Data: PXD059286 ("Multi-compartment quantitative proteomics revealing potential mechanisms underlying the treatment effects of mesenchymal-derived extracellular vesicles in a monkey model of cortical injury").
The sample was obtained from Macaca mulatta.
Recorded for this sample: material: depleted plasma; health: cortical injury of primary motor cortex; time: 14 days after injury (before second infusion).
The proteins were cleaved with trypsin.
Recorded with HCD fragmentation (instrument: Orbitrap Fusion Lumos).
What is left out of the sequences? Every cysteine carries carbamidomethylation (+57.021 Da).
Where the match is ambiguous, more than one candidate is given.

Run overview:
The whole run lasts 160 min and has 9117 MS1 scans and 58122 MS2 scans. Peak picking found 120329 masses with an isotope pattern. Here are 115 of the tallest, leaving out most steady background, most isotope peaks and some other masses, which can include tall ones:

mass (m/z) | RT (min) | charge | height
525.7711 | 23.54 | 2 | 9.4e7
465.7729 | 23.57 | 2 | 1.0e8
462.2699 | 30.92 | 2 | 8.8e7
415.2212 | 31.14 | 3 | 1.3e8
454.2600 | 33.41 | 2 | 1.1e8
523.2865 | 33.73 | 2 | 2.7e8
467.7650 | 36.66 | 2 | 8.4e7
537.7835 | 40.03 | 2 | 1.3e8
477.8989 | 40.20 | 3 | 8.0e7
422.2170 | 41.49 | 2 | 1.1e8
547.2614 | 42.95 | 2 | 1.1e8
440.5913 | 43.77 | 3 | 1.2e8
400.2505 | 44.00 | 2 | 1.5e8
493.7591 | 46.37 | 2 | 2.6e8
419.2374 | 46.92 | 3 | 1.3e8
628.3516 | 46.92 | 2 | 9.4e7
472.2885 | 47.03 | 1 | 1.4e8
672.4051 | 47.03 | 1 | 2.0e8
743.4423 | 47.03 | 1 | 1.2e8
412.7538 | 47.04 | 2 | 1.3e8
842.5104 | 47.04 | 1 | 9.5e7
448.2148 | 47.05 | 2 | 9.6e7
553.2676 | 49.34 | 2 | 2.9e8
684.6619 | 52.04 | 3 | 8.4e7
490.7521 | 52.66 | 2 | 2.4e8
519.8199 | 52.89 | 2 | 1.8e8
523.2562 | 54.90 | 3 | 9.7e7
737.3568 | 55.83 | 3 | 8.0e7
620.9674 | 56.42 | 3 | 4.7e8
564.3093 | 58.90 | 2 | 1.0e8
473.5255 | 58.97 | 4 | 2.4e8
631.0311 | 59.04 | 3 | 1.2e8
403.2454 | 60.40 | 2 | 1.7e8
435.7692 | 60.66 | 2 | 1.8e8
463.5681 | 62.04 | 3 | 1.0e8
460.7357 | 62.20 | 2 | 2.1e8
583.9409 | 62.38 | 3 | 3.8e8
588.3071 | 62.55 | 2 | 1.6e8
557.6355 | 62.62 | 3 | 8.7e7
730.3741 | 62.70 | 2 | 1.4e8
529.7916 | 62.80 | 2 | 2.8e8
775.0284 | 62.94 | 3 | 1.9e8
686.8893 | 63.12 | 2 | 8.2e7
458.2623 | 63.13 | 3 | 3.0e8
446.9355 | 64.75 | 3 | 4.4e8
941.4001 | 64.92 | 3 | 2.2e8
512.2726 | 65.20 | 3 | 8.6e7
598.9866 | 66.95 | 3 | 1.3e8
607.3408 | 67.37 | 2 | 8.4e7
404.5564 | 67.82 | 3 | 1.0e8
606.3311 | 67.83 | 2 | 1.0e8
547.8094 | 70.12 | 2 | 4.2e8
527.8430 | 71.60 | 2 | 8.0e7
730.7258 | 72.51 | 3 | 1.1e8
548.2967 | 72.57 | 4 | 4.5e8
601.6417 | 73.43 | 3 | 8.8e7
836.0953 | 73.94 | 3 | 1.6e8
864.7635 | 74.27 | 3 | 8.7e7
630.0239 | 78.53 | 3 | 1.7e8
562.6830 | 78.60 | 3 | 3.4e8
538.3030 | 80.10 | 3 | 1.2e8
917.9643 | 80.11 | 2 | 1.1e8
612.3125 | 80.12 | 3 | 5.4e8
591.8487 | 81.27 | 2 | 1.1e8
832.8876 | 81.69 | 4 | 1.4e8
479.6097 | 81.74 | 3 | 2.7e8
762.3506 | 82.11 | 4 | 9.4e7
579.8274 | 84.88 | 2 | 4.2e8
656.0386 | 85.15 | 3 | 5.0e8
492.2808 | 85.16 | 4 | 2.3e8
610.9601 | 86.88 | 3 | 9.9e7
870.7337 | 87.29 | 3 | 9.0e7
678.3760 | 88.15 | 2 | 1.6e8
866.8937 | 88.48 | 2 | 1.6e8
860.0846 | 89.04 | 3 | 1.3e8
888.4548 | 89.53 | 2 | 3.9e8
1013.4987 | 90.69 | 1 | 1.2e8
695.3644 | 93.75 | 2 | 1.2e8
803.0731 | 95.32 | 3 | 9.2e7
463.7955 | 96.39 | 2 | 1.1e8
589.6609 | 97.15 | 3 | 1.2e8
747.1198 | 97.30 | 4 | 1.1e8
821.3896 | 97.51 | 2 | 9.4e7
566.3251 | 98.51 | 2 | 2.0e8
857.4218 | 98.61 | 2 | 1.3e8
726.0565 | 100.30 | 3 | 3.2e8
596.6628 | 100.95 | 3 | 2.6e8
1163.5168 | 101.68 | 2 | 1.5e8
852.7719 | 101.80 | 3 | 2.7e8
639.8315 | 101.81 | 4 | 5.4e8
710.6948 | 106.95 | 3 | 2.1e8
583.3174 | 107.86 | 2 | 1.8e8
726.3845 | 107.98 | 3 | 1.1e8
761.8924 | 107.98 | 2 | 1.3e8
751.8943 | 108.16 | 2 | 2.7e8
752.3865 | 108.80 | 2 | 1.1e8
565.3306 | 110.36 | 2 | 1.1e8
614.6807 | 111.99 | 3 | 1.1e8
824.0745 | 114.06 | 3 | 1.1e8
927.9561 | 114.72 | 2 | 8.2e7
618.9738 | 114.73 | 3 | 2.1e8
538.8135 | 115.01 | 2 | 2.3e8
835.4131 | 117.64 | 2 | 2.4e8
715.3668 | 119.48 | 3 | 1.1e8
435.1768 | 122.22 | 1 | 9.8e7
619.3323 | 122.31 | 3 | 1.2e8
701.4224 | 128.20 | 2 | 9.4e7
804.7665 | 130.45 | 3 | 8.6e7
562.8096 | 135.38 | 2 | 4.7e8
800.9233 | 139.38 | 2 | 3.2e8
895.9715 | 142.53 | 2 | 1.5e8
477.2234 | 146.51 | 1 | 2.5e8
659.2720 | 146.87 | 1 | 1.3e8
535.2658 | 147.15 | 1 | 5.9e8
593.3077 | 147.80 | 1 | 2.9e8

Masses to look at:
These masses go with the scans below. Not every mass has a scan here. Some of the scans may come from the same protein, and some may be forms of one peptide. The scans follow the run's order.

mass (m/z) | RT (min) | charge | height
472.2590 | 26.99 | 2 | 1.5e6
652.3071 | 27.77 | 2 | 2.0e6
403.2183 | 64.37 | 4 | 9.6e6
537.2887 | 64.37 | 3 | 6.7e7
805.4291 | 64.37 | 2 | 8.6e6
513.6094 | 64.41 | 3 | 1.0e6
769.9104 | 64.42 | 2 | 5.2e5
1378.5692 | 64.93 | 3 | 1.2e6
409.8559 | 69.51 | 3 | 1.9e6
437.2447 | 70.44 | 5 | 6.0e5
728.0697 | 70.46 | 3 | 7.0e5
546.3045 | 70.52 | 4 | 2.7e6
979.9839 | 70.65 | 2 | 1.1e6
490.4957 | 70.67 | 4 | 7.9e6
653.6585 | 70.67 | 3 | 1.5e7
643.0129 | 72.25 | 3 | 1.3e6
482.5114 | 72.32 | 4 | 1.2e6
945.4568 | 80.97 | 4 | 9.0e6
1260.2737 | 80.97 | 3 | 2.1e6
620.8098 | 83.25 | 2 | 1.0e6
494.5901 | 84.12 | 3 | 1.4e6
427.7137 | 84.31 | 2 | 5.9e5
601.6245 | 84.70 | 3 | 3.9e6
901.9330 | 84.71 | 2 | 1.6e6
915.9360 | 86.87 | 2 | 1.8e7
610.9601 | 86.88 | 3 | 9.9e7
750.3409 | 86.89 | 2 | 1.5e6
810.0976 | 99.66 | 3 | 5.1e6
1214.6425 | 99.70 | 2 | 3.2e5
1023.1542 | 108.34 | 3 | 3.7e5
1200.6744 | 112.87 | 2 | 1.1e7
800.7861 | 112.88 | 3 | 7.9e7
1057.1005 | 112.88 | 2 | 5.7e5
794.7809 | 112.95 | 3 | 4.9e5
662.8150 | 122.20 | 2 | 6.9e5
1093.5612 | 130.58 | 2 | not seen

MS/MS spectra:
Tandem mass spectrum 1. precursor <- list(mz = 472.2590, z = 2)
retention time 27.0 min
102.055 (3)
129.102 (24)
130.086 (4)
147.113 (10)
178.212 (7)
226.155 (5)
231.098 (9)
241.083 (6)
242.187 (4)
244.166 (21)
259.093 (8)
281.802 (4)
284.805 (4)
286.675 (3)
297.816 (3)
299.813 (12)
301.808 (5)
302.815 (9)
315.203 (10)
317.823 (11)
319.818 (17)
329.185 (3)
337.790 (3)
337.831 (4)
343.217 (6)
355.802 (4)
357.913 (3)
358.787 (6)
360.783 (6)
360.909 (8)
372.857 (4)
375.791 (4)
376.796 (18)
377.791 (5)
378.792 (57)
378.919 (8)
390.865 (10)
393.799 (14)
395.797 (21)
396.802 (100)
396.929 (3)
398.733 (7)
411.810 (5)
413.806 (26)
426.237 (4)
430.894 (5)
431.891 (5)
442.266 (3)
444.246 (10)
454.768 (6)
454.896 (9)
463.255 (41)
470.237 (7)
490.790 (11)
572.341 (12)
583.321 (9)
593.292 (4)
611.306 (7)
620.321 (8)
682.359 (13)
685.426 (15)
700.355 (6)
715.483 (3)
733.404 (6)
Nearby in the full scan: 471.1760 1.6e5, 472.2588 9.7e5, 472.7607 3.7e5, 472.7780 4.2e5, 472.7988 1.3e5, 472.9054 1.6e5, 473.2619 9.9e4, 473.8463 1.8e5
Matches:
1) EELKEAPK | very high
Fragment matches: prec-H2O++ = 463.255; y(1)-H2O+ = 129.102; y(2)+ = 244.166; y(6)+ = 685.426; y(5)+ = 572.341; y(3)+ = 315.203; y(4)+ = 444.246; y(1)+ = 147.113; a(2)+ = 231.098; b(2)+ = 259.093; b(5)-H2O+ = 611.306; y(7)-H2O++ = 398.733; b(2)-H2O+ = 241.083; y(6)++ = 343.217; b(6)+ = 700.355; y(2)-H2O+ = 226.155; y(1)-NH3+ = 130.086; y(4)-H2O+ = 426.237; a(1)+ = 102.055; y(5)++ = 286.675; LKEA internal = 442.266; KEA internal = 329.185

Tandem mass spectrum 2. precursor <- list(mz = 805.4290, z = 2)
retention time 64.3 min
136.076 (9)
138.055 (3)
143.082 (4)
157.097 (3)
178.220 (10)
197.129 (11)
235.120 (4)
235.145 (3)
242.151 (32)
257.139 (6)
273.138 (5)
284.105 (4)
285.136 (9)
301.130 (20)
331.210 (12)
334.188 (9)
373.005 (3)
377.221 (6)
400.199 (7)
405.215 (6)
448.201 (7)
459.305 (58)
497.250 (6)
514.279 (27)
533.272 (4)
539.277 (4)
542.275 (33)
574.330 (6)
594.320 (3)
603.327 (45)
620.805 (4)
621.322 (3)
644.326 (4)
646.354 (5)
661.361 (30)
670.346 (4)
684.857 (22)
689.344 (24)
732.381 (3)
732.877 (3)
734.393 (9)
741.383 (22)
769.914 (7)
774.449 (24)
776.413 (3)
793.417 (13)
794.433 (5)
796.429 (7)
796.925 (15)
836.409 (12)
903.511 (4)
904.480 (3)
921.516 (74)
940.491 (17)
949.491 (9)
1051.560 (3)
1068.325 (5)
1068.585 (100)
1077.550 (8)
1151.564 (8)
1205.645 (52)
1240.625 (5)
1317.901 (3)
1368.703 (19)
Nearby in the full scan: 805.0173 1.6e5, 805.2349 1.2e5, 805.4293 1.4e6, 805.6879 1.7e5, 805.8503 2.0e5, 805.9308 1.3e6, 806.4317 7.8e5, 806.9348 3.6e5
Matches:
1) AAVYHFFISDGVRK | very high
Fragment matches: y(9)+ = 1068.585; y(8)+ = 921.516; y(4)+ = 459.305; y(10)+ = 1205.645; y(10)++ = 603.327; b(5)+ = 542.275; b(3)+ = 242.151; y(6)+ = 661.361; a(5)+ = 514.279; b(6)+ = 689.344; y(7)+ = 774.449; y(11)++ = 684.857; YH internal = 301.130; y(11)+ = 1368.703; prec-NH3++ = 796.925; b(7)+ = 836.409; HF internal = 285.136; y(12)++ = 734.393; immonium Y = 136.076; b(8)+ = 949.491; b(10)+ = 1151.564; YHF internal = 448.201; VYH internal = 400.199; y(13)++ = 769.914; prec-H2O++ = 796.429; y(5)+ = 574.330; a(4)+ = 377.221; b(4)+ = 405.215; HF-CO internal = 257.139; YH-CO internal = 273.138; b(2)+ = 143.082; y(8)-H2O+ = 903.511; b(13)++ 13C = 732.877; y(10)-H2O++ = 594.320; b(13)++ = 732.381; y(9)-NH3+ = 1051.560; y(8)-NH3+ = 904.480; GV internal = 157.097

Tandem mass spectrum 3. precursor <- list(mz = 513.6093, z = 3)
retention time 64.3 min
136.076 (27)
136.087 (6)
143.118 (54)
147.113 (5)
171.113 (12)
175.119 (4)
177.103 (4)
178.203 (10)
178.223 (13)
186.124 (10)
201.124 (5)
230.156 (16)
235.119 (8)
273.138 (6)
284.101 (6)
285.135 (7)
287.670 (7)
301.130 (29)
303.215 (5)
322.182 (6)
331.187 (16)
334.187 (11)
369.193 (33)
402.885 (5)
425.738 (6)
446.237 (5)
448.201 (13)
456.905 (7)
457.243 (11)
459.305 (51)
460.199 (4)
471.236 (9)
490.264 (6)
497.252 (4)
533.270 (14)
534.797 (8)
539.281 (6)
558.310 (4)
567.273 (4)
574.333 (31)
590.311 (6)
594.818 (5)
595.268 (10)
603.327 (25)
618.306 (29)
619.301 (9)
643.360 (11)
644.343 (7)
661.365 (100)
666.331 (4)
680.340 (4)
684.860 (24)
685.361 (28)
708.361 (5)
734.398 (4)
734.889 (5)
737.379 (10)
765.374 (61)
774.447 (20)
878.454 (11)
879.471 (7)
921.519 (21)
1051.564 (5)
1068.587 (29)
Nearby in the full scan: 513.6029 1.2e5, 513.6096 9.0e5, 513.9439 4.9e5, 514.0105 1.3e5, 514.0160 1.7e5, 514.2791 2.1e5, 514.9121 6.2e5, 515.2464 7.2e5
Compared with scan 2, this peptide measures about 71.04 Da lighter. The two peak together, so the shorter may have broken off the longer in the ion source. Shared peaks include that scan's y(5)+, y(6)+, y(7)+, y(8)+, y(9)+, y(10)++, y(11)++ and y(12)++. Moved by the same mass: that scan's b(3)+ to 171.113 (b(2)+ here), b(5)+ to 471.236 (b(4)+ here), b(6)+ to 618.306 (b(5)+ here), b(7)+ to 765.374 (b(6)+ here), b(8)+ to 878.454 (b(7)+ here).
Matches:
1) AVYHFFISDGVRK | very high
Fragment matches: y(6)+ = 661.365; b(6)+ = 765.374; a(2)+ = 143.118; y(4)+ = 459.305; y(5)+ = 574.333; YH internal = 301.130; b(5)+ = 618.306; y(9)+ = 1068.587; y(11)++ 13C = 685.361; immonium Y = 136.076; y(10)++ = 603.327; y(11)++ = 684.860; y(8)+ = 921.519; y(7)+ = 774.447; y(6)++ = 331.187; y(4)++ = 230.156; YHF internal = 448.201; b(2)+ = 171.113; b(7)+ = 878.454; y(11)+++ 13C = 457.243; y(6)-H2O+ = 643.360; YHFF internal = 595.268; a(6)+ = 737.379; b(4)+ = 471.236; y(9)++ = 534.797; y(11)+++ = 456.905; HF internal = 285.135; y(6)-NH3+ = 644.343; y(5)++ = 287.670; y(6)-H2O++ = 322.182; YH-CO internal = 273.138; a(5)+ = 590.311; y(1)+ = 147.113; y(10)-NH3++ = 594.818; y(2)+ = 303.215; IS internal = 201.124; y(9)-NH3+ = 1051.564; y(12)++ = 734.398

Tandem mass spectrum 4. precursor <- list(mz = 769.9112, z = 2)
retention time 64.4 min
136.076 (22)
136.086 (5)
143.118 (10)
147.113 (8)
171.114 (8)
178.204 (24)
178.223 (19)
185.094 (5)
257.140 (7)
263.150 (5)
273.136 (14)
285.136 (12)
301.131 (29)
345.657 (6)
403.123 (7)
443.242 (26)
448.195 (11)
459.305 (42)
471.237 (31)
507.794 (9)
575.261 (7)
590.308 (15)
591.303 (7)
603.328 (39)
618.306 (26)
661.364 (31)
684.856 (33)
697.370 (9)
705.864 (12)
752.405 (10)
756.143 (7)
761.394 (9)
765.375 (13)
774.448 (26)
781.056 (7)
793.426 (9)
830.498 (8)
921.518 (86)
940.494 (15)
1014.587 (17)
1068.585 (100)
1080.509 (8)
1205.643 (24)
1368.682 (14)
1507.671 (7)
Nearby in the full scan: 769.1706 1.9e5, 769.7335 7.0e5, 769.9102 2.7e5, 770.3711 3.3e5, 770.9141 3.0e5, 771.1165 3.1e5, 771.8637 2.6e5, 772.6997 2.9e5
Same neutral mass as scan 3, at another charge and at about the same time. The peaks in common include scan 3's y(1)+, y(4)+, y(6)+, y(7)+, y(8)+, y(9)+, y(10)++ and y(11)++.
Matches:
1) AVYHFFISDGVRK | very high
Fragment matches: y(9)+ = 1068.585; y(8)+ = 921.518; y(4)+ = 459.305; y(10)++ = 603.328; y(11)++ = 684.856; b(4)+ = 471.237; y(6)+ = 661.364; YH internal = 301.131; a(4)+ = 443.242; b(5)+ = 618.306; y(7)+ = 774.448; y(10)+ = 1205.643; immonium Y = 136.076; a(5)+ = 590.308; YH-CO internal = 273.136; b(6)+ = 765.375; HF internal = 285.136; a(2)+ = 143.118; prec-NH3++ = 761.394; b(2)+ = 171.114; y(1)+ = 147.113; b(9)+ = 1080.509; HF-CO internal = 257.140

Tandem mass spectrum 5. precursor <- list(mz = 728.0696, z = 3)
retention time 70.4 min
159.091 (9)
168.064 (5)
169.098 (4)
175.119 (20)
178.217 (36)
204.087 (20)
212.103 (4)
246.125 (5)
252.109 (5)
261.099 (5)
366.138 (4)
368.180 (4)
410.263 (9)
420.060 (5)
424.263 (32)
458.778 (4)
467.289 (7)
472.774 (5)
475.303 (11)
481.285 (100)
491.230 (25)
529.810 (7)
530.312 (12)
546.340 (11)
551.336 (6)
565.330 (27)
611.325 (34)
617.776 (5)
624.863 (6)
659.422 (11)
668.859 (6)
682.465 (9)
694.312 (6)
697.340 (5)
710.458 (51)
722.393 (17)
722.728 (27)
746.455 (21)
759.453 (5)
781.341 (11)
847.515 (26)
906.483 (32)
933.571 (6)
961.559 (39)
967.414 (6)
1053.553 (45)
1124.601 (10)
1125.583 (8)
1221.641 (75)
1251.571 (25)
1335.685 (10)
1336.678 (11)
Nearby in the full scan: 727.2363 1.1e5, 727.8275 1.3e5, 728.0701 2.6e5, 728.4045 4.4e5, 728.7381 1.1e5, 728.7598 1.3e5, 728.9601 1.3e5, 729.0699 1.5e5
Matches:
1) VRVELLHNPAFCSLATAKR | very high
Fragment matches: b(8)++ = 481.285; y(11)+ = 1221.641; b(6)+ = 710.458; y(9)+ = 1053.553; b(8)+ = 961.559; y(11)++ = 611.325; y(8)+ = 906.483; b(7)++ = 424.263; b(10)++ = 565.330; prec-NH3+++ 13C = 722.728; b(7)+ = 847.515; y(7)+ = 746.455; y(1)+ = 175.119; prec-NH3+++ = 722.393; y(5)+ = 546.340; y(12)+ 13C = 1336.678; y(4)+ = 475.303; y(6)+ = 659.422; y(12)+ = 1335.685; y(10)+ = 1124.601; a(6)+ = 682.465; b(9)++ = 529.810; a(8)+ = 933.571; b(8)-NH3++ = 472.774; HN internal = 252.109; PA internal = 169.098; NP internal = 212.103

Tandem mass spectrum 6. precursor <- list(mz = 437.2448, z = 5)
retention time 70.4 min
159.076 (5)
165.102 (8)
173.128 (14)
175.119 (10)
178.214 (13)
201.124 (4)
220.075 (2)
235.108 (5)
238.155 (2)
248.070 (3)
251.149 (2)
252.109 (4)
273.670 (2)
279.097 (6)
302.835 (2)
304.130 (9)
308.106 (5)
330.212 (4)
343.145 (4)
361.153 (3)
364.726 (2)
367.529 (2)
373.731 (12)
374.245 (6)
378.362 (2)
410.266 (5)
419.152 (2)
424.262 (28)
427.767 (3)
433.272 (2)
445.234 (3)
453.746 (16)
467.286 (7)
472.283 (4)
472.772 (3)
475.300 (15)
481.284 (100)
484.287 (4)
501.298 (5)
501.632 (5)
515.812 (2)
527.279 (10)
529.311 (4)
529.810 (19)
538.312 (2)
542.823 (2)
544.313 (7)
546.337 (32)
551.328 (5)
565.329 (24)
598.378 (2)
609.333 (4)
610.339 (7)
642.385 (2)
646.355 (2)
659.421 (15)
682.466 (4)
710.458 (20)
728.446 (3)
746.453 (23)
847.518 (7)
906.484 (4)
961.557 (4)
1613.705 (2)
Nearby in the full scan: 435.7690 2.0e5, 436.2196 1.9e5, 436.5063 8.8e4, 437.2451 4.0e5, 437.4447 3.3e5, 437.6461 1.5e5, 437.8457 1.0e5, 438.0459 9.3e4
The same neutral mass as scan 5, in a different charge state and at about the same time. Shared peaks include scan 5's b(9)++, b(10)++, y(1)+, y(4)+, y(5)+, y(6)+, y(7)+ and y(8)+.
Matches:
1) VRVELLHNPAFCSLATAKR | very high
Fragment matches: b(8)++ = 481.284; y(5)+ = 546.337; b(7)++ = 424.262; b(10)++ = 565.329; y(7)+ = 746.453; b(6)+ = 710.458; b(9)++ = 529.810; y(8)++ = 453.746; y(4)+ = 475.300; y(6)+ = 659.421; SL-CO internal = 173.128; y(7)++ = 373.731; y(1)+ = 175.119; y(9)++ = 527.279; b(7)+ = 847.518; FC internal = 308.106; b(8)-H2O++ = 472.283; y(5)-NH3+ = 529.311; b(8)+ = 961.557; b(4)+ = 484.287; SL internal = 201.124; y(6)++ = 330.212; a(6)+ = 682.466; CSL-H2O internal = 343.145; HN internal = 252.109; y(8)+ = 906.484; b(8)-NH3++ = 472.772; CS internal = 248.070; y(7)-H2O+ = 728.446; y(8)-NH3++ = 445.234; CSL internal = 361.153; y(7)-H2O++ = 364.726; y(8)+++ = 302.835; CS-CO internal = 220.075; y(5)++ = 273.670; y(4)++ = 238.155; LH internal = 251.149

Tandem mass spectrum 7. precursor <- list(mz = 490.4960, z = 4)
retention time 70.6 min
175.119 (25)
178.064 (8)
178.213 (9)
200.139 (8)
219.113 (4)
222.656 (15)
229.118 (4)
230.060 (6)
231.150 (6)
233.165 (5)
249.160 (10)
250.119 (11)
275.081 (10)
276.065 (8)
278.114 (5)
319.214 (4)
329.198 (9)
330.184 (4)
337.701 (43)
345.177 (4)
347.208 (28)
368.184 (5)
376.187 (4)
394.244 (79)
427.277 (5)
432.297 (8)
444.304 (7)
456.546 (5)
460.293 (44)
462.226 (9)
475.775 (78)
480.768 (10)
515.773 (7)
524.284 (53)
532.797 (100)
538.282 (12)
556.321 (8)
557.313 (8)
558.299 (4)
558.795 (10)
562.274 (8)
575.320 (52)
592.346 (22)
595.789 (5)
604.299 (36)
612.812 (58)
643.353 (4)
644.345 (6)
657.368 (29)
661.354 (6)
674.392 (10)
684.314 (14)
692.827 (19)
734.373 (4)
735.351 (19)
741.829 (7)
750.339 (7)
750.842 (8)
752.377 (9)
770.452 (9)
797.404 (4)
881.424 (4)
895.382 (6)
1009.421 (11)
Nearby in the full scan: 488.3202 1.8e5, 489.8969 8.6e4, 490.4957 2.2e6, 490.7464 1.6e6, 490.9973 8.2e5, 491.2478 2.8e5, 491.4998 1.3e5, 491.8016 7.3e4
Matches:
1) KAFLDCCNYITELRR | very high
Fragment matches: y(8)++ = 532.797; y(6)++ = 394.244; y(7)++ = 475.775; y(9)++ = 612.812; y(8)-NH3++ = 524.284; b(5)+ = 575.320; b(4)+ = 460.293; y(5)++ = 337.701; y(9)-NH3++ = 604.299; y(5)-NH3+ = 657.368; b(3)+ = 347.208; y(1)+ = 175.119; y(10)++ = 692.827; b(6)+ = 735.351; y(3)++ = 222.656; y(10)-NH3++ = 684.314; NY-CO internal = 250.119; b(8)+ = 1009.421; CN internal = 275.081; y(5)+ = 674.392; y(6)-NH3+ = 770.452; y(10)+++ = 462.226; b(3)-H2O+ = 329.198; b(5)-H2O+ = 557.313; a(4)+ = 432.297; DC internal = 276.065; y(11)++ 13C = 750.842; y(4)-NH3+ = 556.321; b(2)+ = 200.139; y(11)-NH3++ = 741.829; y(11)++ = 750.339; y(3)+ = 444.304; b(7)+ = 895.382; y(3)-NH3+ = 427.277; NY internal = 278.114; LD internal = 229.118; b(3)-NH3+ = 330.184; AF internal = 219.113; FLD internal = 376.187; a(3)+ = 319.214

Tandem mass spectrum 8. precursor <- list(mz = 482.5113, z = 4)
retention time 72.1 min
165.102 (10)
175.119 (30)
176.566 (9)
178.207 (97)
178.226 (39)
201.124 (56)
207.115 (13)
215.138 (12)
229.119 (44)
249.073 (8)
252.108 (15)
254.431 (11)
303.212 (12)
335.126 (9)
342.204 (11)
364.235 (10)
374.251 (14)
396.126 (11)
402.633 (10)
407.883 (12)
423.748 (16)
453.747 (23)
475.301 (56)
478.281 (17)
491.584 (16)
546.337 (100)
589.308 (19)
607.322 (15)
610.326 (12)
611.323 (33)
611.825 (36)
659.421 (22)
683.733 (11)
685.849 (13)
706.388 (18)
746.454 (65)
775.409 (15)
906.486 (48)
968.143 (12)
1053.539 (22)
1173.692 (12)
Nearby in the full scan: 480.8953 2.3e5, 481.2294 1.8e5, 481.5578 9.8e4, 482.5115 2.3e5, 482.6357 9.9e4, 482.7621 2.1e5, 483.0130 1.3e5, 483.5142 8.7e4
Relative to scan 5, the neutral mass is about 255.17 Da lighter. The peaks in common include that scan's y(1)+, y(4)+, y(5)+, y(6)+, y(7)+, y(8)+, y(9)+ and y(11)++. Moved by the same mass: scan 5's b(8)+ to 706.388 (b(6)+ here).
Matches:
1) VELLHNPAFCSLATAKR | very high
Fragment matches: y(5)+ = 546.337; y(7)+ = 746.454; a(2)+ = 201.124; y(4)+ = 475.301; y(8)+ = 906.486; b(2)+ = 229.119; y(11)++ 13C = 611.825; y(11)++ = 611.323; y(1)+ = 175.119; y(8)++ = 453.747; y(9)+ = 1053.539; y(6)+ = 659.421; b(6)+ = 706.388; LLHN internal = 478.281; y(13)+++ = 491.584; HN internal = 252.108; y(3)+ = 374.251; y(2)+ = 303.212; y(11)+++ = 407.883; b(3)+ = 342.204; LLH internal = 364.235

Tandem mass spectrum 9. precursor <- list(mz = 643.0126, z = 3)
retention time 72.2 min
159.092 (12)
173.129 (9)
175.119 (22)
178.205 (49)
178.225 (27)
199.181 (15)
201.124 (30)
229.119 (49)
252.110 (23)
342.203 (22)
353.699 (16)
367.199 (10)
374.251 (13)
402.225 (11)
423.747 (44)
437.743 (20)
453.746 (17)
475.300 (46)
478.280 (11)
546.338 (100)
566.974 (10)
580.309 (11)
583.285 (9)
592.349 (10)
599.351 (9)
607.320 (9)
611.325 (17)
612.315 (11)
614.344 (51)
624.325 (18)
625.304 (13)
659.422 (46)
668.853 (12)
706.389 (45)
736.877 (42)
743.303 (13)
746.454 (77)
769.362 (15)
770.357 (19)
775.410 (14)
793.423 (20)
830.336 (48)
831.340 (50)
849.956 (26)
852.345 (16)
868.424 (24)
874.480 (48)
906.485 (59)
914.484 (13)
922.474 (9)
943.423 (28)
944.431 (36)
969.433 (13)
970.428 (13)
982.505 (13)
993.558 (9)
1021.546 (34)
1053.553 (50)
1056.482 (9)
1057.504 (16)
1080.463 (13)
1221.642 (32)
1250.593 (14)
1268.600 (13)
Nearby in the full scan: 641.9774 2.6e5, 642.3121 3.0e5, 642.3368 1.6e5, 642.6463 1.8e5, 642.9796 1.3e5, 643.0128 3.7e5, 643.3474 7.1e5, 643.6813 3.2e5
The same neutral mass as scan 8, at another charge and at about the same time. Recurring here: scan 8's y(4)+, y(5)+, y(6)+, y(7)+, y(8)+, y(8)++, y(9)+ and y(11)++.
Matches:
1) VELLHNPAFCSLATAKR | very high
Fragment matches: y(5)+ = 546.338; y(7)+ = 746.454; y(8)+ = 906.485; y(9)+ = 1053.553; b(2)+ = 229.119; b(8)+ = 874.480; y(6)+ = 659.422; y(4)+ = 475.300; b(6)+ = 706.389; y(13)++ = 736.877; b(9)+ = 1021.546; y(11)+ = 1221.642; a(2)+ = 201.124; y(15)++ = 849.956; HN internal = 252.110; b(3)+ = 342.203; y(1)+ = 175.119; b(8)++ = 437.743; y(14)++ = 793.423; y(8)++ = 453.746; y(11)++ = 611.325; b(6)++ = 353.699; b(11)-H2O+ = 1250.593; y(16)++ = 914.484; y(3)+ = 374.251; LLHN internal = 478.280; b(7)++ = 402.225; y(15)+++ = 566.974; b(5)+ = 592.349; a(9)+ = 993.558
Apparently also in the isolation window: YSFKDQVLISCDTGYK (3+), giving y(3)+ = 367.199; y(6)+ = 743.303; y(7)+ = 830.336; b(7)+ = 868.424; y(8)+ = 943.423

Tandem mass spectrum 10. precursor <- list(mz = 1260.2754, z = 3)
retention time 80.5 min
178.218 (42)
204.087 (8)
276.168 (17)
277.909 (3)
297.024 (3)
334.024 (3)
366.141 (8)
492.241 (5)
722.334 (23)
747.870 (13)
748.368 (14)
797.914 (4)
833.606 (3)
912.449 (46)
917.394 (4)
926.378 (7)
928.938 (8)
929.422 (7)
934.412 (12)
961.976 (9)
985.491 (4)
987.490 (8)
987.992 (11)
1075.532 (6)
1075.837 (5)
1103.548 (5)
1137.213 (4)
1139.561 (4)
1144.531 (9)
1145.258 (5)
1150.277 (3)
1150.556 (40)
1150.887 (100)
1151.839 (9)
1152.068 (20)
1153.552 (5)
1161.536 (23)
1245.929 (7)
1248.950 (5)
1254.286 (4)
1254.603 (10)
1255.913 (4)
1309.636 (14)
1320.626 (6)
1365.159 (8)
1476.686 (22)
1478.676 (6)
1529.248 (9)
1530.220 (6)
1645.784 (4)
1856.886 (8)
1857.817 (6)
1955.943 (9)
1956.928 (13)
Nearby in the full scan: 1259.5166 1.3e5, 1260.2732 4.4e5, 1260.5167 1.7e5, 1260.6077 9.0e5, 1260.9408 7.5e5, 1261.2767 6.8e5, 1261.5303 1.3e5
Matches:
1) TLDPERLGQEGVQREDVPPADLSDQVPDTESETR | high
Fragment matches: y(31)+++ 13C = 1150.887; b(16)++ = 912.449; y(31)+++ = 1150.556; y(6)+ = 722.334; y(10)+ = 1161.536; y(13)+ = 1476.686; b(21)++ = 1152.068; y(2)+ = 276.168; b(24)++ = 1309.636; y(8)+ = 934.412; prec-NH3+++ = 1254.603; b(17)++ = 961.976; y(18)+ = 1955.943; b(28)++ = 1529.248; y(17)++ = 928.938; b(25)-NH3++ = 1365.159; y(24)++ = 1320.626; y(4)+ = 492.241; b(10)+ = 1139.561; y(8)-NH3+ = 917.394; prec-H2O+++ = 1254.286

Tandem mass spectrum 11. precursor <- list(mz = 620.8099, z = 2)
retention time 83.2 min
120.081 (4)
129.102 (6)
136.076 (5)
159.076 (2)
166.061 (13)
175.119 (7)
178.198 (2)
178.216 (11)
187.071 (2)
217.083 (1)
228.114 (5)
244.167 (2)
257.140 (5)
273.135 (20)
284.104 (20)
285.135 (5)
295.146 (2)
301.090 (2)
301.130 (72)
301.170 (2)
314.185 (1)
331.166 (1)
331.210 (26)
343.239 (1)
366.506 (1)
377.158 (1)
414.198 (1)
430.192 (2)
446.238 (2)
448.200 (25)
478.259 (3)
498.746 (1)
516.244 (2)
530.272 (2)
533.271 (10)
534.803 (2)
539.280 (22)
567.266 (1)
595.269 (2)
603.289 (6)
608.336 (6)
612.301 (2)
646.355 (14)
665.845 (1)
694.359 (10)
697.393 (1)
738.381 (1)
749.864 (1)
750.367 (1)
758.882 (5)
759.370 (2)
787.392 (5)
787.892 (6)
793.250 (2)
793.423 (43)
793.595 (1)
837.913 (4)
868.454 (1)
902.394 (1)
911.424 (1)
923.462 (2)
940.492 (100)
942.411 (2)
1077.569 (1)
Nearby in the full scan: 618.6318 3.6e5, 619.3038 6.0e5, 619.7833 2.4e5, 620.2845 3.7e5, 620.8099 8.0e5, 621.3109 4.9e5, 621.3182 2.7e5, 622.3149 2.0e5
Matches:
1) YHFFISDGVR | very high
Fragment matches: y(8)+ = 940.492; b(2)+ = 301.130; y(7)+ = 793.423; y(3)+ = 331.210; b(3)+ = 448.200; y(9)++ = 539.280; a(2)+ = 273.135; y(6)+ = 646.355; y(5)+ = 533.271; y(1)+ = 175.119; HF internal = 285.135; immonium Y = 136.076; HF-CO internal = 257.140; immonium F = 120.081; b(4)+ = 595.269; y(4)+ = 446.238; FF internal = 295.146; prec-NH3++ = 612.301; y(9)-H2O++ = 530.272; y(8)-NH3+ = 923.462; b(3)-H2O+ = 430.192; y(5)-NH3+ = 516.244; y(3)-NH3+ = 314.185

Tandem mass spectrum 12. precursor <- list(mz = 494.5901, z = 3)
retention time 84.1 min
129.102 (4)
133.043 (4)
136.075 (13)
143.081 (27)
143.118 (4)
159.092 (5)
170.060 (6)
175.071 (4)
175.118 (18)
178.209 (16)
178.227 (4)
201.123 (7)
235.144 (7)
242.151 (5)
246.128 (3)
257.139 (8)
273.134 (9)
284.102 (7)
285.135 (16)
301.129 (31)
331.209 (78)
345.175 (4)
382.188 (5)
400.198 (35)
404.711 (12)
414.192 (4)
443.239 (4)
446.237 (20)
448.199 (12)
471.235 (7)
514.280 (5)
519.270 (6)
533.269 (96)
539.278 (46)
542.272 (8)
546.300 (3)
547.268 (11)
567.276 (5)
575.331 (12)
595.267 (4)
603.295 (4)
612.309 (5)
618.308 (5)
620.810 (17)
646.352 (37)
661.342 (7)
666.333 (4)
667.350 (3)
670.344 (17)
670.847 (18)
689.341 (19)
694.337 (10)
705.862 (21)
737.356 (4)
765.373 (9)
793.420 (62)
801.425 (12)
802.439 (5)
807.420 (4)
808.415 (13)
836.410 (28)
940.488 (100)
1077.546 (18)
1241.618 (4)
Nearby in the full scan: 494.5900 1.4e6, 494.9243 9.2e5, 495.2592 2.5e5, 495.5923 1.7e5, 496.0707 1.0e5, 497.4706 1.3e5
Against scan 2, this peptide measures about 128.09 Da lighter. Shared peaks include that scan's b(2)+, b(3)+, b(5)+, b(6)+ and b(7)+. Moved by the same mass: that scan's y(4)+ to 331.209 (y(3)+ here), y(5)+ to 446.237 (y(4)+ here), y(6)+ to 533.269 (y(5)+ here), y(7)+ to 646.352 (y(6)+ here), y(8)+ to 793.420 (y(7)+ here).
Matches:
1) AAVYHFFISDGVR | very high
Fragment matches: y(8)+ = 940.488; y(5)+ = 533.269; y(3)+ = 331.209; y(7)+ = 793.420; y(9)++ = 539.278; y(6)+ = 646.352; VYH internal = 400.198; YH internal = 301.129; b(7)+ = 836.410; b(2)+ = 143.081; y(12)++ = 705.862; y(4)+ = 446.237; b(6)+ = 689.341; y(1)+ = 175.118; y(11)++ 13C = 670.847; y(9)+ = 1077.546; y(11)++ = 670.344; y(10)++ = 620.810; HF internal = 285.135; immonium Y = 136.075; a(7)+ = 808.415; YHF internal = 448.199; VYHF internal = 547.268; YH-CO internal = 273.134; b(5)+ = 542.272; HF-CO internal = 257.139; y(11)-H2O++ = 661.342; IS internal = 201.123; AVYH internal = 471.235; b(3)+ = 242.151; b(10)-H2O++ = 567.276; a(5)+ = 514.280; YHFF internal = 595.267; b(6)++ = 345.175

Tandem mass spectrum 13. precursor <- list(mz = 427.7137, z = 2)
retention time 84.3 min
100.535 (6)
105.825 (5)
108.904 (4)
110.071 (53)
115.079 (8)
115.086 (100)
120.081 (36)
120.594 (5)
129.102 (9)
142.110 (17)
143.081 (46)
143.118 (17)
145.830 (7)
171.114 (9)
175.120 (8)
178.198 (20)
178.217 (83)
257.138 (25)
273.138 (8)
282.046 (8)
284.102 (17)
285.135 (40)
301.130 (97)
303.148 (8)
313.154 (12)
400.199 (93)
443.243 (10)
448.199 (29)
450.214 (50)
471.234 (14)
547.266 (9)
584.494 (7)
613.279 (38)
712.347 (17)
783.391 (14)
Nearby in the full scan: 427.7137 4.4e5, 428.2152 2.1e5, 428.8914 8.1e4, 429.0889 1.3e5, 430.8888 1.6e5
Relative to scan 12, the neutral mass is about 627.34 Da lighter. Recurring here: scan 12's b(2)+. Shifted by that mass: scan 12's y(8)+ to 313.154 (y(2)+ here), y(9)+ to 450.214 (y(3)+ here).
Matches:
1) AAVYHFF | very high
Fragment matches: a(2)+ = 115.086; VYH internal = 400.199; immonium H = 110.071; y(3)+ = 450.214; b(2)+ = 143.081; y(4)+ = 613.279; immonium F = 120.081; YHF internal = 448.199; y(5)+ = 712.347; y(6)+ = 783.391; AVYH internal = 471.234; y(2)+ = 313.154; VYHF internal = 547.266

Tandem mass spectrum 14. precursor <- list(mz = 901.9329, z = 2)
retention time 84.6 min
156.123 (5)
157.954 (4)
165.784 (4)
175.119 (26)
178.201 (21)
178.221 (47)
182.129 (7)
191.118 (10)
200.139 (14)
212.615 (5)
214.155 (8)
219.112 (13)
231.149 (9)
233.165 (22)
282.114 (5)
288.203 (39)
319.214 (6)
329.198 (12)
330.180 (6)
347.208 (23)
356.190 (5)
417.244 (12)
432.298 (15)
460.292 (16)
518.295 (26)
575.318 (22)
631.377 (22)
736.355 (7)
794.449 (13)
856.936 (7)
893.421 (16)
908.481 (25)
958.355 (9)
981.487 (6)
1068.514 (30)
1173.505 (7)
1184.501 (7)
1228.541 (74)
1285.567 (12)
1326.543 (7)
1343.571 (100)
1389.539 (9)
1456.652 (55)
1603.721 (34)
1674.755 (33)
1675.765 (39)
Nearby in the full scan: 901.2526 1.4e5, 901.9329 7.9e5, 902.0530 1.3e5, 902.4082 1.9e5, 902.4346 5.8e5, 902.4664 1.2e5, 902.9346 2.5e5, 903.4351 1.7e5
Relative to scan 7, the neutral mass is about 156.10 Da lighter. Shared peaks include that scan's b(2)+, b(3)+, b(4)+, b(5)+ and y(1)+. Shifted by that mass: scan 7's y(3)+ to 288.203 (y(2)+ here), y(5)+ to 518.295 (y(4)+ here).
Matches:
1) KAFLDCCNYITELR | very high
Fragment matches: y(10)+ = 1343.571; y(9)+ = 1228.541; y(11)+ = 1456.652; y(2)+ = 288.203; y(13)+ 13C = 1675.765; y(12)+ = 1603.721; y(13)+ = 1674.755; y(8)+ = 1068.514; y(4)+ = 518.295; y(1)+ = 175.119; y(7)+ = 908.481; b(3)+ = 347.208; b(5)+ = 575.318; y(5)+ = 631.377; prec-NH3++ = 893.421; b(4)+ = 460.292; a(4)+ = 432.298; b(2)+ = 200.139; AF internal = 219.112; b(10)+ = 1285.567; b(3)-H2O+ = 329.198; y(3)+ = 417.244; AF-CO internal = 191.118; y(10)-NH3+ = 1326.543; b(2)-H2O+ = 182.129; b(3)-NH3+ = 330.180; a(3)+ = 319.214

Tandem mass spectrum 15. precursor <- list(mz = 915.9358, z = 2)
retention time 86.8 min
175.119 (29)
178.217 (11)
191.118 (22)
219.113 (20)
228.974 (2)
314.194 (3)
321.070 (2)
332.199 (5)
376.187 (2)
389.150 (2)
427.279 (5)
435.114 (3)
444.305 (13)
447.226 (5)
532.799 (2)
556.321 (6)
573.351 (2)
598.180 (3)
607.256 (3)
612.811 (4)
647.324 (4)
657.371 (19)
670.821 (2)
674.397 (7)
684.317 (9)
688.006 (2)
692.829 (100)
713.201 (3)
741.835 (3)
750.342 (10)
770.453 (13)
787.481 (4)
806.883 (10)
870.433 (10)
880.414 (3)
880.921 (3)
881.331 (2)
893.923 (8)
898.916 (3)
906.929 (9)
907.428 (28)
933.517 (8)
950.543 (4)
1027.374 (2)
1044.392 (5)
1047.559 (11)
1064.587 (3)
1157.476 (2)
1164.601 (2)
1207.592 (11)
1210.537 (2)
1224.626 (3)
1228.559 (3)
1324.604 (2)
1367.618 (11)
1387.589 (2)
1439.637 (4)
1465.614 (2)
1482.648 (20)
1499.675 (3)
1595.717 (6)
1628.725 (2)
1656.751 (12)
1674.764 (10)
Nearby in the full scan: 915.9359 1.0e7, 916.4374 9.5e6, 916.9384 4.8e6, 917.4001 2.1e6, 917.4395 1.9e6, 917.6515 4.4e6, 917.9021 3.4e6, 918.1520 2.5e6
Relative to scan 7, the neutral mass is about 128.10 Da lighter. The peaks in common include that scan's y(1)+, y(3)+, y(5)+, y(8)++, y(9)++, y(10)++ and y(11)++. Moved by the same mass: that scan's b(3)+ to 219.113 (b(2)+ here), b(4)+ to 332.199 (b(3)+ here), b(5)+ to 447.226 (b(4)+ here), b(6)+ to 607.256 (b(5)+ here), b(8)+ to 881.331 (b(7)+ here).
Matches:
1) AFLDCCNYITELRR | very high
Fragment matches: y(10)++ = 692.829; y(1)+ = 175.119; prec-NH3++ = 907.428; a(2)+ = 191.118; b(2)+ = 219.113; b(12)-H2O+ = 1482.648; y(5)-NH3+ = 657.371; y(6)-NH3+ = 770.453; y(3)+ = 444.305; b(13)+ = 1656.751; y(8)-NH3+ = 1047.559; y(9)-NH3+ = 1207.592; y(10)-NH3+ = 1367.618; y(12)++ = 806.883; y(11)++ = 750.342; prec-H2O++ = 906.929; y(10)-NH3++ = 684.317; y(7)-NH3+ = 933.517; y(5)+ = 674.397; y(4)-NH3+ = 556.321; b(8)+ = 1044.392; b(4)+ = 447.226; y(3)-NH3+ = 427.279; b(3)+ = 332.199; y(6)+ = 787.481; y(9)++ = 612.811; y(7)+ = 950.543; y(9)+ = 1224.626; y(11)+ = 1499.675; y(2)-NH3+ = 314.194; y(13)++ 13C = 880.921; y(11)-NH3++ = 741.835; b(5)+ = 607.256; y(8)+ = 1064.587; CCNY internal = 598.180; y(13)++ = 880.414; CCN internal = 435.114; LDC internal = 389.150; y(4)+ = 573.351; b(7)+ = 881.331; CC internal = 321.070; FLD internal = 376.187; b(8)-NH3+ = 1027.374; y(8)++ = 532.799; b(9)+ = 1157.476

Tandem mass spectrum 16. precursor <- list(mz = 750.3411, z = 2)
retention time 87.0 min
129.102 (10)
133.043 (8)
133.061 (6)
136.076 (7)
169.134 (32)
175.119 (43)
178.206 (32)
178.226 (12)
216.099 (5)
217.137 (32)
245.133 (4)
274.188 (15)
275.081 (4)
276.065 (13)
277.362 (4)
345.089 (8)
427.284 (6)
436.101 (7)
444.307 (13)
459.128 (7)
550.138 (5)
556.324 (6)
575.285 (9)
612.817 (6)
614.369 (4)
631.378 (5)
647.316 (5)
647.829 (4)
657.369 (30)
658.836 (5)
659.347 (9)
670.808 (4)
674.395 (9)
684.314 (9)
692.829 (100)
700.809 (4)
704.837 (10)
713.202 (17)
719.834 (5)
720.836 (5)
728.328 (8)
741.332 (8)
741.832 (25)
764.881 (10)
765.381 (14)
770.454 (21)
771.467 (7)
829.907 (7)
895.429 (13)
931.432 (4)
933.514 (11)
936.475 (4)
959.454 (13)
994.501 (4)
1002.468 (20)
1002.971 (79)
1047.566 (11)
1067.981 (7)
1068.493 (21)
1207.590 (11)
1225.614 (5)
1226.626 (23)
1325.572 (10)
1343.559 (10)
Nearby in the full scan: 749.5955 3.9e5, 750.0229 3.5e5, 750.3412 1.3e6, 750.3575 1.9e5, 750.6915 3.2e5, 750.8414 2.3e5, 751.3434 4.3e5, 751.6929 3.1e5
Compared with scan 15, this peptide measures about 331.19 Da lighter. The two peak together, so the shorter may have broken off the longer in the ion source. The peaks in common include scan 15's y(1)+, y(3)+, y(5)+, y(9)++ and y(10)++. Shifted by that mass: that scan's b(5)+ to 276.065 (b(2)+ here), b(7)+ to 550.138 (b(4)+ here), b(8)+ to 713.202 (b(5)+ here), b(13)+ to 1325.572 (b(10)+ here).
Matches:
1) DCCNYITELRR | very high
Fragment matches: y(10)++ = 692.829; y(1)+ = 175.119; y(5)-NH3+ = 657.369; prec-NH3++ = 741.832; y(6)-NH3+ = 770.454; b(5)+ = 713.202; b(2)+ = 276.065; y(3)+ = 444.307; y(7)-NH3+ = 933.514; y(8)-NH3+ = 1047.566; y(9)-NH3+ = 1207.590; b(10)+ = 1325.572; y(10)-NH3++ = 684.314; y(5)+ = 674.395; prec-H2O++ = 741.332; immonium C(cam) = 133.043; immonium Y = 136.076; b(3)+ = 436.101; y(4)-NH3+ = 556.324; y(9)++ = 612.817; y(3)-NH3+ = 427.284; b(4)+ = 550.138; CN internal = 275.081

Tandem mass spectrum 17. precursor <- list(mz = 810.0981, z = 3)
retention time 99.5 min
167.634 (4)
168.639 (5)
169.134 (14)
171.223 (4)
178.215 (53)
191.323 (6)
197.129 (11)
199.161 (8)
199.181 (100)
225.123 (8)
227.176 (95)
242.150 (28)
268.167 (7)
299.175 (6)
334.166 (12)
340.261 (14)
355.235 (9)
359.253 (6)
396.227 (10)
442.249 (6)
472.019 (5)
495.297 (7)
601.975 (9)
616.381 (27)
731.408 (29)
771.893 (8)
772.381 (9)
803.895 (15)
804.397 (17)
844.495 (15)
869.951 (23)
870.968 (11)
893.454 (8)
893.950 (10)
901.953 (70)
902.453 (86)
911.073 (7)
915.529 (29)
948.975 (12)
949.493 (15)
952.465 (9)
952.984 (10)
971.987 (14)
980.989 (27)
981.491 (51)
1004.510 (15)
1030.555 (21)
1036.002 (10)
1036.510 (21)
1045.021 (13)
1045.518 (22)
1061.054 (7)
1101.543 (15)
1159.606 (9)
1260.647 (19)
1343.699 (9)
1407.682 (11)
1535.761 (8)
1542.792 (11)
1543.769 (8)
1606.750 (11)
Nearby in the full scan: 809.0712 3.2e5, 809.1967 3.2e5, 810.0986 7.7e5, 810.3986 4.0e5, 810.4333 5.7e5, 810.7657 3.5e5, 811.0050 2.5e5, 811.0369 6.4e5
Matches:
1) ILLQGTPVAQM[Oxidation]TEDAIDAERLK | very high
Fragment matches: a(2)+ = 199.181; b(2)+ = 227.176; y(16)++ 13C = 902.453; y(16)++ = 901.953; y(18)++ 13C = 981.491; y(6)+ = 731.408; y(8)+ = 915.529; LQ internal = 242.150; y(5)+ = 616.381; y(18)++ = 980.989; y(16)-CH4SO++ = 869.951; y(19)++ 13C = 1045.518; y(19)-NH3++ = 1036.510; y(9)+ = 1030.555; y(11)+ = 1260.647; y(14)++ 13C = 804.397; y(7)+ = 844.495; y(14)++ = 803.895; b(3)+ = 340.261; y(18)-H2O++ = 971.987; PV-CO internal = 169.134; y(19)++ = 1045.021; y(12)+ = 1407.682; y(14)-CH4SO+ = 1542.792; PV internal = 197.129; PVAQ internal = 396.227; y(19)-H2O++ = 1036.002; LLQ internal = 355.235; y(10)+ = 1159.606; y(14)-CH4SO++ = 771.893; PVA internal = 268.167

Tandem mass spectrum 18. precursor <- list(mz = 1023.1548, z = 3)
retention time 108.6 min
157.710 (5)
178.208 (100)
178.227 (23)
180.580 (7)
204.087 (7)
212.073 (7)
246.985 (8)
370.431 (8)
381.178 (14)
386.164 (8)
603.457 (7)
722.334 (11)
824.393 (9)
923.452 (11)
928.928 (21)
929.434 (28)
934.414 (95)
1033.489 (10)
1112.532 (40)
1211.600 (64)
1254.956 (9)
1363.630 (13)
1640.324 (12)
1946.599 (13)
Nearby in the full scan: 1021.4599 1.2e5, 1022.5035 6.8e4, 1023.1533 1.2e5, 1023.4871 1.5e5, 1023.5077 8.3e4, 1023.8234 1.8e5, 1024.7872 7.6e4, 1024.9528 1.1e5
Against scan 10, the neutral mass is about 711.36 Da lighter. Shared peaks include scan 10's y(6)+, y(8)+ and y(17)++.
Matches:
1) LGQEGVQREDVPPADLSDQVPDTESETR | low
Fragment matches: y(8)+ = 934.414; b(11)+ = 1211.600; b(10)+ = 1112.532; y(17)++ 13C = 929.434; y(17)++ = 928.928; PPAD internal = 381.178; y(6)+ = 722.334; y(9)+ = 1033.489

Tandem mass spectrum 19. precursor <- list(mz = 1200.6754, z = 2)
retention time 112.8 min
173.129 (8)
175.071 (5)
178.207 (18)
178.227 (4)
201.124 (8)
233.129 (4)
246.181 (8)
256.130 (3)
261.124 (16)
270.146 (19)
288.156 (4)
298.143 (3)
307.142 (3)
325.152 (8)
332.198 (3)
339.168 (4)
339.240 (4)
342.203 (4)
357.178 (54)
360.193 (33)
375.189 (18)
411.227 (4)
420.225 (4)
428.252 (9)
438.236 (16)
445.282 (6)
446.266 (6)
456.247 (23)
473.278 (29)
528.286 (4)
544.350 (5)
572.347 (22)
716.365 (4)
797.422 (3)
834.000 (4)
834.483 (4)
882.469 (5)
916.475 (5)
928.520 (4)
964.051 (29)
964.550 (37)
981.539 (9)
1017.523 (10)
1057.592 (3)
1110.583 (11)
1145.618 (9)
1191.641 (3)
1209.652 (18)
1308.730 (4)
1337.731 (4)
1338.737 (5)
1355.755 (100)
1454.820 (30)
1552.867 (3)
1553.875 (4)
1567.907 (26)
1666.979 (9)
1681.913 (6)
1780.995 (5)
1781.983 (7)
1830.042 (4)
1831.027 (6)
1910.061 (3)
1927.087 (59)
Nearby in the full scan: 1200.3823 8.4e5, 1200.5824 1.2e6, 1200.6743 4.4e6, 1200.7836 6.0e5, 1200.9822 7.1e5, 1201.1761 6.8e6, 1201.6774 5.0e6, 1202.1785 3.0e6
Matches:
1) SSLSVPYVIVPLKTGQQEVEVK | very high
Fragment matches: y(12)+ = 1355.755; b(4)-H2O+ = 357.178; y(17)++ 13C = 964.550; VPY internal = 360.193; y(13)+ = 1454.820; y(17)++ = 964.051; PYVI internal = 473.278; y(14)+ = 1567.907; b(5)-H2O+ = 456.247; PYVIV internal = 572.347; b(3)-H2O+ = 270.146; b(4)+ = 375.189; PY internal = 261.124; y(9)+ = 1017.523; y(10)+ = 1145.618; y(15)+ = 1666.979; SL-CO internal = 173.129; SL internal = 201.124; y(2)+ = 246.181; b(17)-NH3+ = 1780.995; y(8)+ = 916.475; y(12)-NH3+ = 1338.737; b(2)+ = 175.071; b(3)+ = 288.156; y(16)+ = 1830.042; PLK internal = 339.240; y(15)++ = 834.000; PY-CO internal = 233.129; b(9)-H2O+ = 928.520; b(7)-H2O+ = 716.365

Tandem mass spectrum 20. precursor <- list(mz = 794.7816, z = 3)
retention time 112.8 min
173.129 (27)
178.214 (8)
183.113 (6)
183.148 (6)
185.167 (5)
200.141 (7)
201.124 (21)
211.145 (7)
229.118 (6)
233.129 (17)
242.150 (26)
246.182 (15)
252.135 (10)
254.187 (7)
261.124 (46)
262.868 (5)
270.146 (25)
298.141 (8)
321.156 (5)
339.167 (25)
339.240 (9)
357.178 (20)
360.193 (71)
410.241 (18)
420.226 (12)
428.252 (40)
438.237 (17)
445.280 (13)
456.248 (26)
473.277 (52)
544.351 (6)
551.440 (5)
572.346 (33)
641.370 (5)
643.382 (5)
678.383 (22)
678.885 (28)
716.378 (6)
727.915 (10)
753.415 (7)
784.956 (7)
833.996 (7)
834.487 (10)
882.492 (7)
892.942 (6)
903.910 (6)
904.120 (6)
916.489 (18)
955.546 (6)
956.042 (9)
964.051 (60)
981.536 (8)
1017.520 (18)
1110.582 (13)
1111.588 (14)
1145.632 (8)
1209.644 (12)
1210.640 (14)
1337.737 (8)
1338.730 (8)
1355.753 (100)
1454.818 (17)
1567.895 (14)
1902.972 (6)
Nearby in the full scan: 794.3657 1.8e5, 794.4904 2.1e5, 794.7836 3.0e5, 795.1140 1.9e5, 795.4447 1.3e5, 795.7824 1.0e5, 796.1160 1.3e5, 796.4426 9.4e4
Matches:
1) S[Dehydrated]SLSVPYVIVPLKTGQQEVEVK | low
2) SS[Dehydrated]LSVPYVIVPLKTGQQEVEVK | low
The site of the modification is ambiguous.
Fragment matches, taking the likeliest candidate: y(12)+ = 1355.753; VPY internal = 360.193; y(17)++ = 964.051; PYVI internal = 473.277; PY internal = 261.124; a(5)+ = 428.252; PYVIV internal = 572.346; y(12)++ 13C = 678.885; SL-CO internal = 173.129; a(3)+ = 242.150; b(5)+ = 456.248; b(4)-H2O+ = 339.167; b(3)+ = 270.146; y(12)++ = 678.383; SL internal = 201.124; b(4)+ = 357.178; y(9)+ = 1017.520; y(8)+ = 916.489; PY-CO internal = 233.129; b(5)-H2O+ = 438.237; y(13)+ = 1454.818; y(2)+ = 246.182; y(14)+ = 1567.895; y(13)++ = 727.915; b(3)-H2O+ = 252.135; y(17)-NH3++ 13C = 956.042; PLK internal = 339.240; y(12)-NH3+ = 1338.730; y(12)-H2O+ = 1337.737; y(10)+ = 1145.632; y(15)++ = 833.996; PL internal = 211.145; EV internal = 229.118; y(17)-NH3++ = 955.546; SL-H2O internal = 183.113; PL-CO internal = 183.148

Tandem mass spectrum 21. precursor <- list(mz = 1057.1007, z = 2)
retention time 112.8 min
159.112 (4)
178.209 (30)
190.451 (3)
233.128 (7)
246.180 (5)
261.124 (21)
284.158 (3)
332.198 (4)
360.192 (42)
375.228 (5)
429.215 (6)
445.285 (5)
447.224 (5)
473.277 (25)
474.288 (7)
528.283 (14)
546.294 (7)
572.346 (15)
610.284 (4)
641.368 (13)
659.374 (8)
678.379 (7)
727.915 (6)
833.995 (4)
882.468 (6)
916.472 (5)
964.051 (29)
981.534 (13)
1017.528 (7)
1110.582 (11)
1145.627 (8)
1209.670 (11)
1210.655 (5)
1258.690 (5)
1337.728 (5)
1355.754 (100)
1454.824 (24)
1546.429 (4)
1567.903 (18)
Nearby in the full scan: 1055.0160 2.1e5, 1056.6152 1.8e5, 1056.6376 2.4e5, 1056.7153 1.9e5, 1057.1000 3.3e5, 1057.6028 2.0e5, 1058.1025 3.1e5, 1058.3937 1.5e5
Compared with scan 19, this peptide measures about 287.15 Da lighter. The two peak together, so the shorter may have broken off the longer in the ion source. Shared peaks include that scan's y(8)+, y(9)+, y(10)+, y(12)+, y(13)+, y(14)+, y(15)++ and y(17)++.
Matches:
1) SVPYVIVPLKTGQQEVEVK | very high
Fragment matches: y(12)+ = 1355.754; VPY internal = 360.192; y(17)++ = 964.051; PYVI internal = 473.277; y(13)+ = 1454.824; PY internal = 261.124; y(14)+ = 1567.903; PYVIV internal = 572.346; b(5)-H2O+ = 528.283; b(6)-H2O+ = 641.368; y(10)+ = 1145.627; b(6)+ = 659.374; y(9)+ = 1017.528; y(12)++ = 678.379; b(5)+ = 546.294; y(4)+ = 474.288; PY-CO internal = 233.128; b(4)-H2O+ = 429.215; y(13)++ = 727.915; y(8)+ = 916.472; y(2)+ = 246.180; y(11)+ = 1258.690; b(4)+ = 447.224; y(12)-H2O+ = 1337.728; y(3)+ = 375.228; a(2)+ = 159.112; y(15)++ = 833.995; b(3)+ = 284.158

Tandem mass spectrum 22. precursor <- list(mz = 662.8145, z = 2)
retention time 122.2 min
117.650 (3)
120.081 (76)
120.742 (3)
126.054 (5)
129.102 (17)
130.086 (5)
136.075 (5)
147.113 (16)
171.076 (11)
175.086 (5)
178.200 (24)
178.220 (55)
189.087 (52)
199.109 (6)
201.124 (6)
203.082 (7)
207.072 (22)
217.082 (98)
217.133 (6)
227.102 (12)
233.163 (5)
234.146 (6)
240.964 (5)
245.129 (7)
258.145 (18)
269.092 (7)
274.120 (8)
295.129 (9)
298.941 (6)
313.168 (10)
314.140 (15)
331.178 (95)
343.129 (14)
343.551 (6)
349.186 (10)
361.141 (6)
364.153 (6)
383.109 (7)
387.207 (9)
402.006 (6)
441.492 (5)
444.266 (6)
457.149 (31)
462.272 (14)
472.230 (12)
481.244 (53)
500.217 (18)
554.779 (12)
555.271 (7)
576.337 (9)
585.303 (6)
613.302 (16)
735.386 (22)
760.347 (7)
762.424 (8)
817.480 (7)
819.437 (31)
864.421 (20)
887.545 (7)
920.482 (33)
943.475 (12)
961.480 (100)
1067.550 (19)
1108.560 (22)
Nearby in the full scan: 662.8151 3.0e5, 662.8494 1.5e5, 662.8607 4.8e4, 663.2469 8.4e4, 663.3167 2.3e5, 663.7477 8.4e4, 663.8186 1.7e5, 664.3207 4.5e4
Matches:
1) SEFPESWLW[Oxidation]K | high
Fragment matches: y(7)+ = 961.480; b(2)+ = 217.082; y(2)-H2O+ = 331.178; immonium F = 120.081; y(7)++ = 481.244; a(2)+ = 189.087; y(8)+ = 1108.560; y(5)+ = 735.386; y(6)+ = 864.421; PESW internal = 500.217; y(1)-H2O+ = 129.102; y(1)+ = 147.113; PESWL internal = 613.302; y(3)+ = 462.272; PE internal = 227.102; y(7)-H2O+ = 943.475; y(8)++ = 554.779; y(2)+ = 349.186; SW internal = 274.120; FP internal = 245.129; PE-CO internal = 199.109; FP-CO internal = 217.133; b(3)+ = 364.153; y(1)-NH3+ = 130.086

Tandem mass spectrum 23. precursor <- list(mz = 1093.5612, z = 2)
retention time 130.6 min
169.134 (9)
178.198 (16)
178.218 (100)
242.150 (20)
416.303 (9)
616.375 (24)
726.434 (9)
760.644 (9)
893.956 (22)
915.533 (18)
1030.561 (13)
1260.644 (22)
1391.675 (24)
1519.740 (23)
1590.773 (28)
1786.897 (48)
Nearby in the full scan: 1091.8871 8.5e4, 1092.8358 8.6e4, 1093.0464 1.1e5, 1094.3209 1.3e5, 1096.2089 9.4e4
Relative to scan 17, the neutral mass is about 242.16 Da lighter. Recurring here: scan 17's y(5)+, y(8)+, y(9)+ and y(11)+.
Matches:
1) LQGTPVAQMTEDAIDAERLK | very high
Fragment matches: y(16)+ = 1786.897; y(14)+ = 1590.773; y(12)+ = 1391.675; y(5)+ = 616.375; y(13)+ = 1519.740; y(11)+ = 1260.644; y(16)++ = 893.956; b(2)+ = 242.150; y(8)+ = 915.533; y(9)+ = 1030.561; y(3)+ = 416.303

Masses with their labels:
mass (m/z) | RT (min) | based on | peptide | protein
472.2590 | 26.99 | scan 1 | EELKEAPK | Complement C3 (H9EXI6)
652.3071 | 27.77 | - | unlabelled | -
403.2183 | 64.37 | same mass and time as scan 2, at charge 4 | AAVYHFFISDGVRK | Complement C3 (H9EXI6)
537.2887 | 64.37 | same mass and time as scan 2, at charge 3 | AAVYHFFISDGVRK | Complement C3 (H9EXI6)
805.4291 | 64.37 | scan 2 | AAVYHFFISDGVRK | Complement C3 (H9EXI6)
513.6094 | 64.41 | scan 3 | AVYHFFISDGVRK | Complement C3 (H9EXI6)
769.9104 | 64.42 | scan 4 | AVYHFFISDGVRK | Complement C3 (H9EXI6)
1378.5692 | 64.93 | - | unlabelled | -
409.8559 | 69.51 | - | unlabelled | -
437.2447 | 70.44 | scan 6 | VRVELLHNPAFCSLATAKR | Complement C3 (H9EXI6)
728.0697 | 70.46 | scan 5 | VRVELLHNPAFCSLATAKR | Complement C3 (H9EXI6)
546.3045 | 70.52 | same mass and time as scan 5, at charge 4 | VRVELLHNPAFCSLATAKR | Complement C3 (H9EXI6)
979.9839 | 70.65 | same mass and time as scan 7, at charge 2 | KAFLDCCNYITELRR | Complement C3 (H9EXI6)
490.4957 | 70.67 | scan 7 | KAFLDCCNYITELRR | Complement C3 (H9EXI6)
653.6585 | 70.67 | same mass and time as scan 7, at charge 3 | KAFLDCCNYITELRR | Complement C3 (H9EXI6)
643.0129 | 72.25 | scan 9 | VELLHNPAFCSLATAKR | Complement C3 (H9EXI6)
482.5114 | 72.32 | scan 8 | VELLHNPAFCSLATAKR | Complement C3 (H9EXI6)
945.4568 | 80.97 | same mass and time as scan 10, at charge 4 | TLDPERLGQEGVQREDVPPADLSDQVPDTESETR | Complement C3 (H9EXI6)
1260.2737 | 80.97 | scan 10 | TLDPERLGQEGVQREDVPPADLSDQVPDTESETR | Complement C3 (H9EXI6)
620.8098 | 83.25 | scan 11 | YHFFISDGVR | Complement C3 (H9EXI6)
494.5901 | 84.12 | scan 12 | AAVYHFFISDGVR | Complement C3 (H9EXI6)
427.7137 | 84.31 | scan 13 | AAVYHFF | Complement C3 (H9EXI6)
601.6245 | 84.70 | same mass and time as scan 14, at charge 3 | KAFLDCCNYITELR | Complement C3 (H9EXI6)
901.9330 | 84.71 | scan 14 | KAFLDCCNYITELR | Complement C3 (H9EXI6)
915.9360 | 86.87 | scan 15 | AFLDCCNYITELRR | Complement C3 (H9EXI6)
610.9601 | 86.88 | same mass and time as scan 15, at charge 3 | AFLDCCNYITELRR | Complement C3 (H9EXI6)
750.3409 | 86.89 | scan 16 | DCCNYITELRR | Complement C3 (H9EXI6)
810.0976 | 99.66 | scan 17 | ILLQGTPVAQM[Oxidation]TEDAIDAERLK | Complement C3 (H9EXI6)
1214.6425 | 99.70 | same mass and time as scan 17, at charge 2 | ILLQGTPVAQM[Oxidation]TEDAIDAERLK | Complement C3 (H9EXI6)
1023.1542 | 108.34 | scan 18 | LGQEGVQREDVPPADLSDQVPDTESETR (uncertain) | Complement C3 (H9EXI6), if the peptide is right
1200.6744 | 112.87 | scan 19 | SSLSVPYVIVPLKTGQQEVEVK | Complement C3 (H9EXI6)
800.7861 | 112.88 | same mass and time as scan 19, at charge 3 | SSLSVPYVIVPLKTGQQEVEVK | Complement C3 (H9EXI6)
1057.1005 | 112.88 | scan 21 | SVPYVIVPLKTGQQEVEVK | Complement C3 (H9EXI6)
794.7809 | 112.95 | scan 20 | S[Dehydrated]SLSVPYVIVPLKTGQQEVEVK (site uncertain) | Complement C3 (H9EXI6)
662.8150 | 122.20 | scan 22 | SEFPESWLW[Oxidation]K | Complement C3 (H9EXI6)
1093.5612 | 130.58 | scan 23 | LQGTPVAQMTEDAIDAERLK | Complement C3 (H9EXI6)

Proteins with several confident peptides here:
- Scans 1, 2, 3, 4, 5, 6, 7, 8, 9, 10, 11, 12, 13, 14, 15, 16, 17, 19, 20, 21, 22 and 23: 18 peptides of Complement C3 (C3, H9EXI6). These scans cover residues 722-736, 765-774, 776-783, 862-880, 892-927 and 946-1001 of its 1663 residues. Scan 18 may belong here too.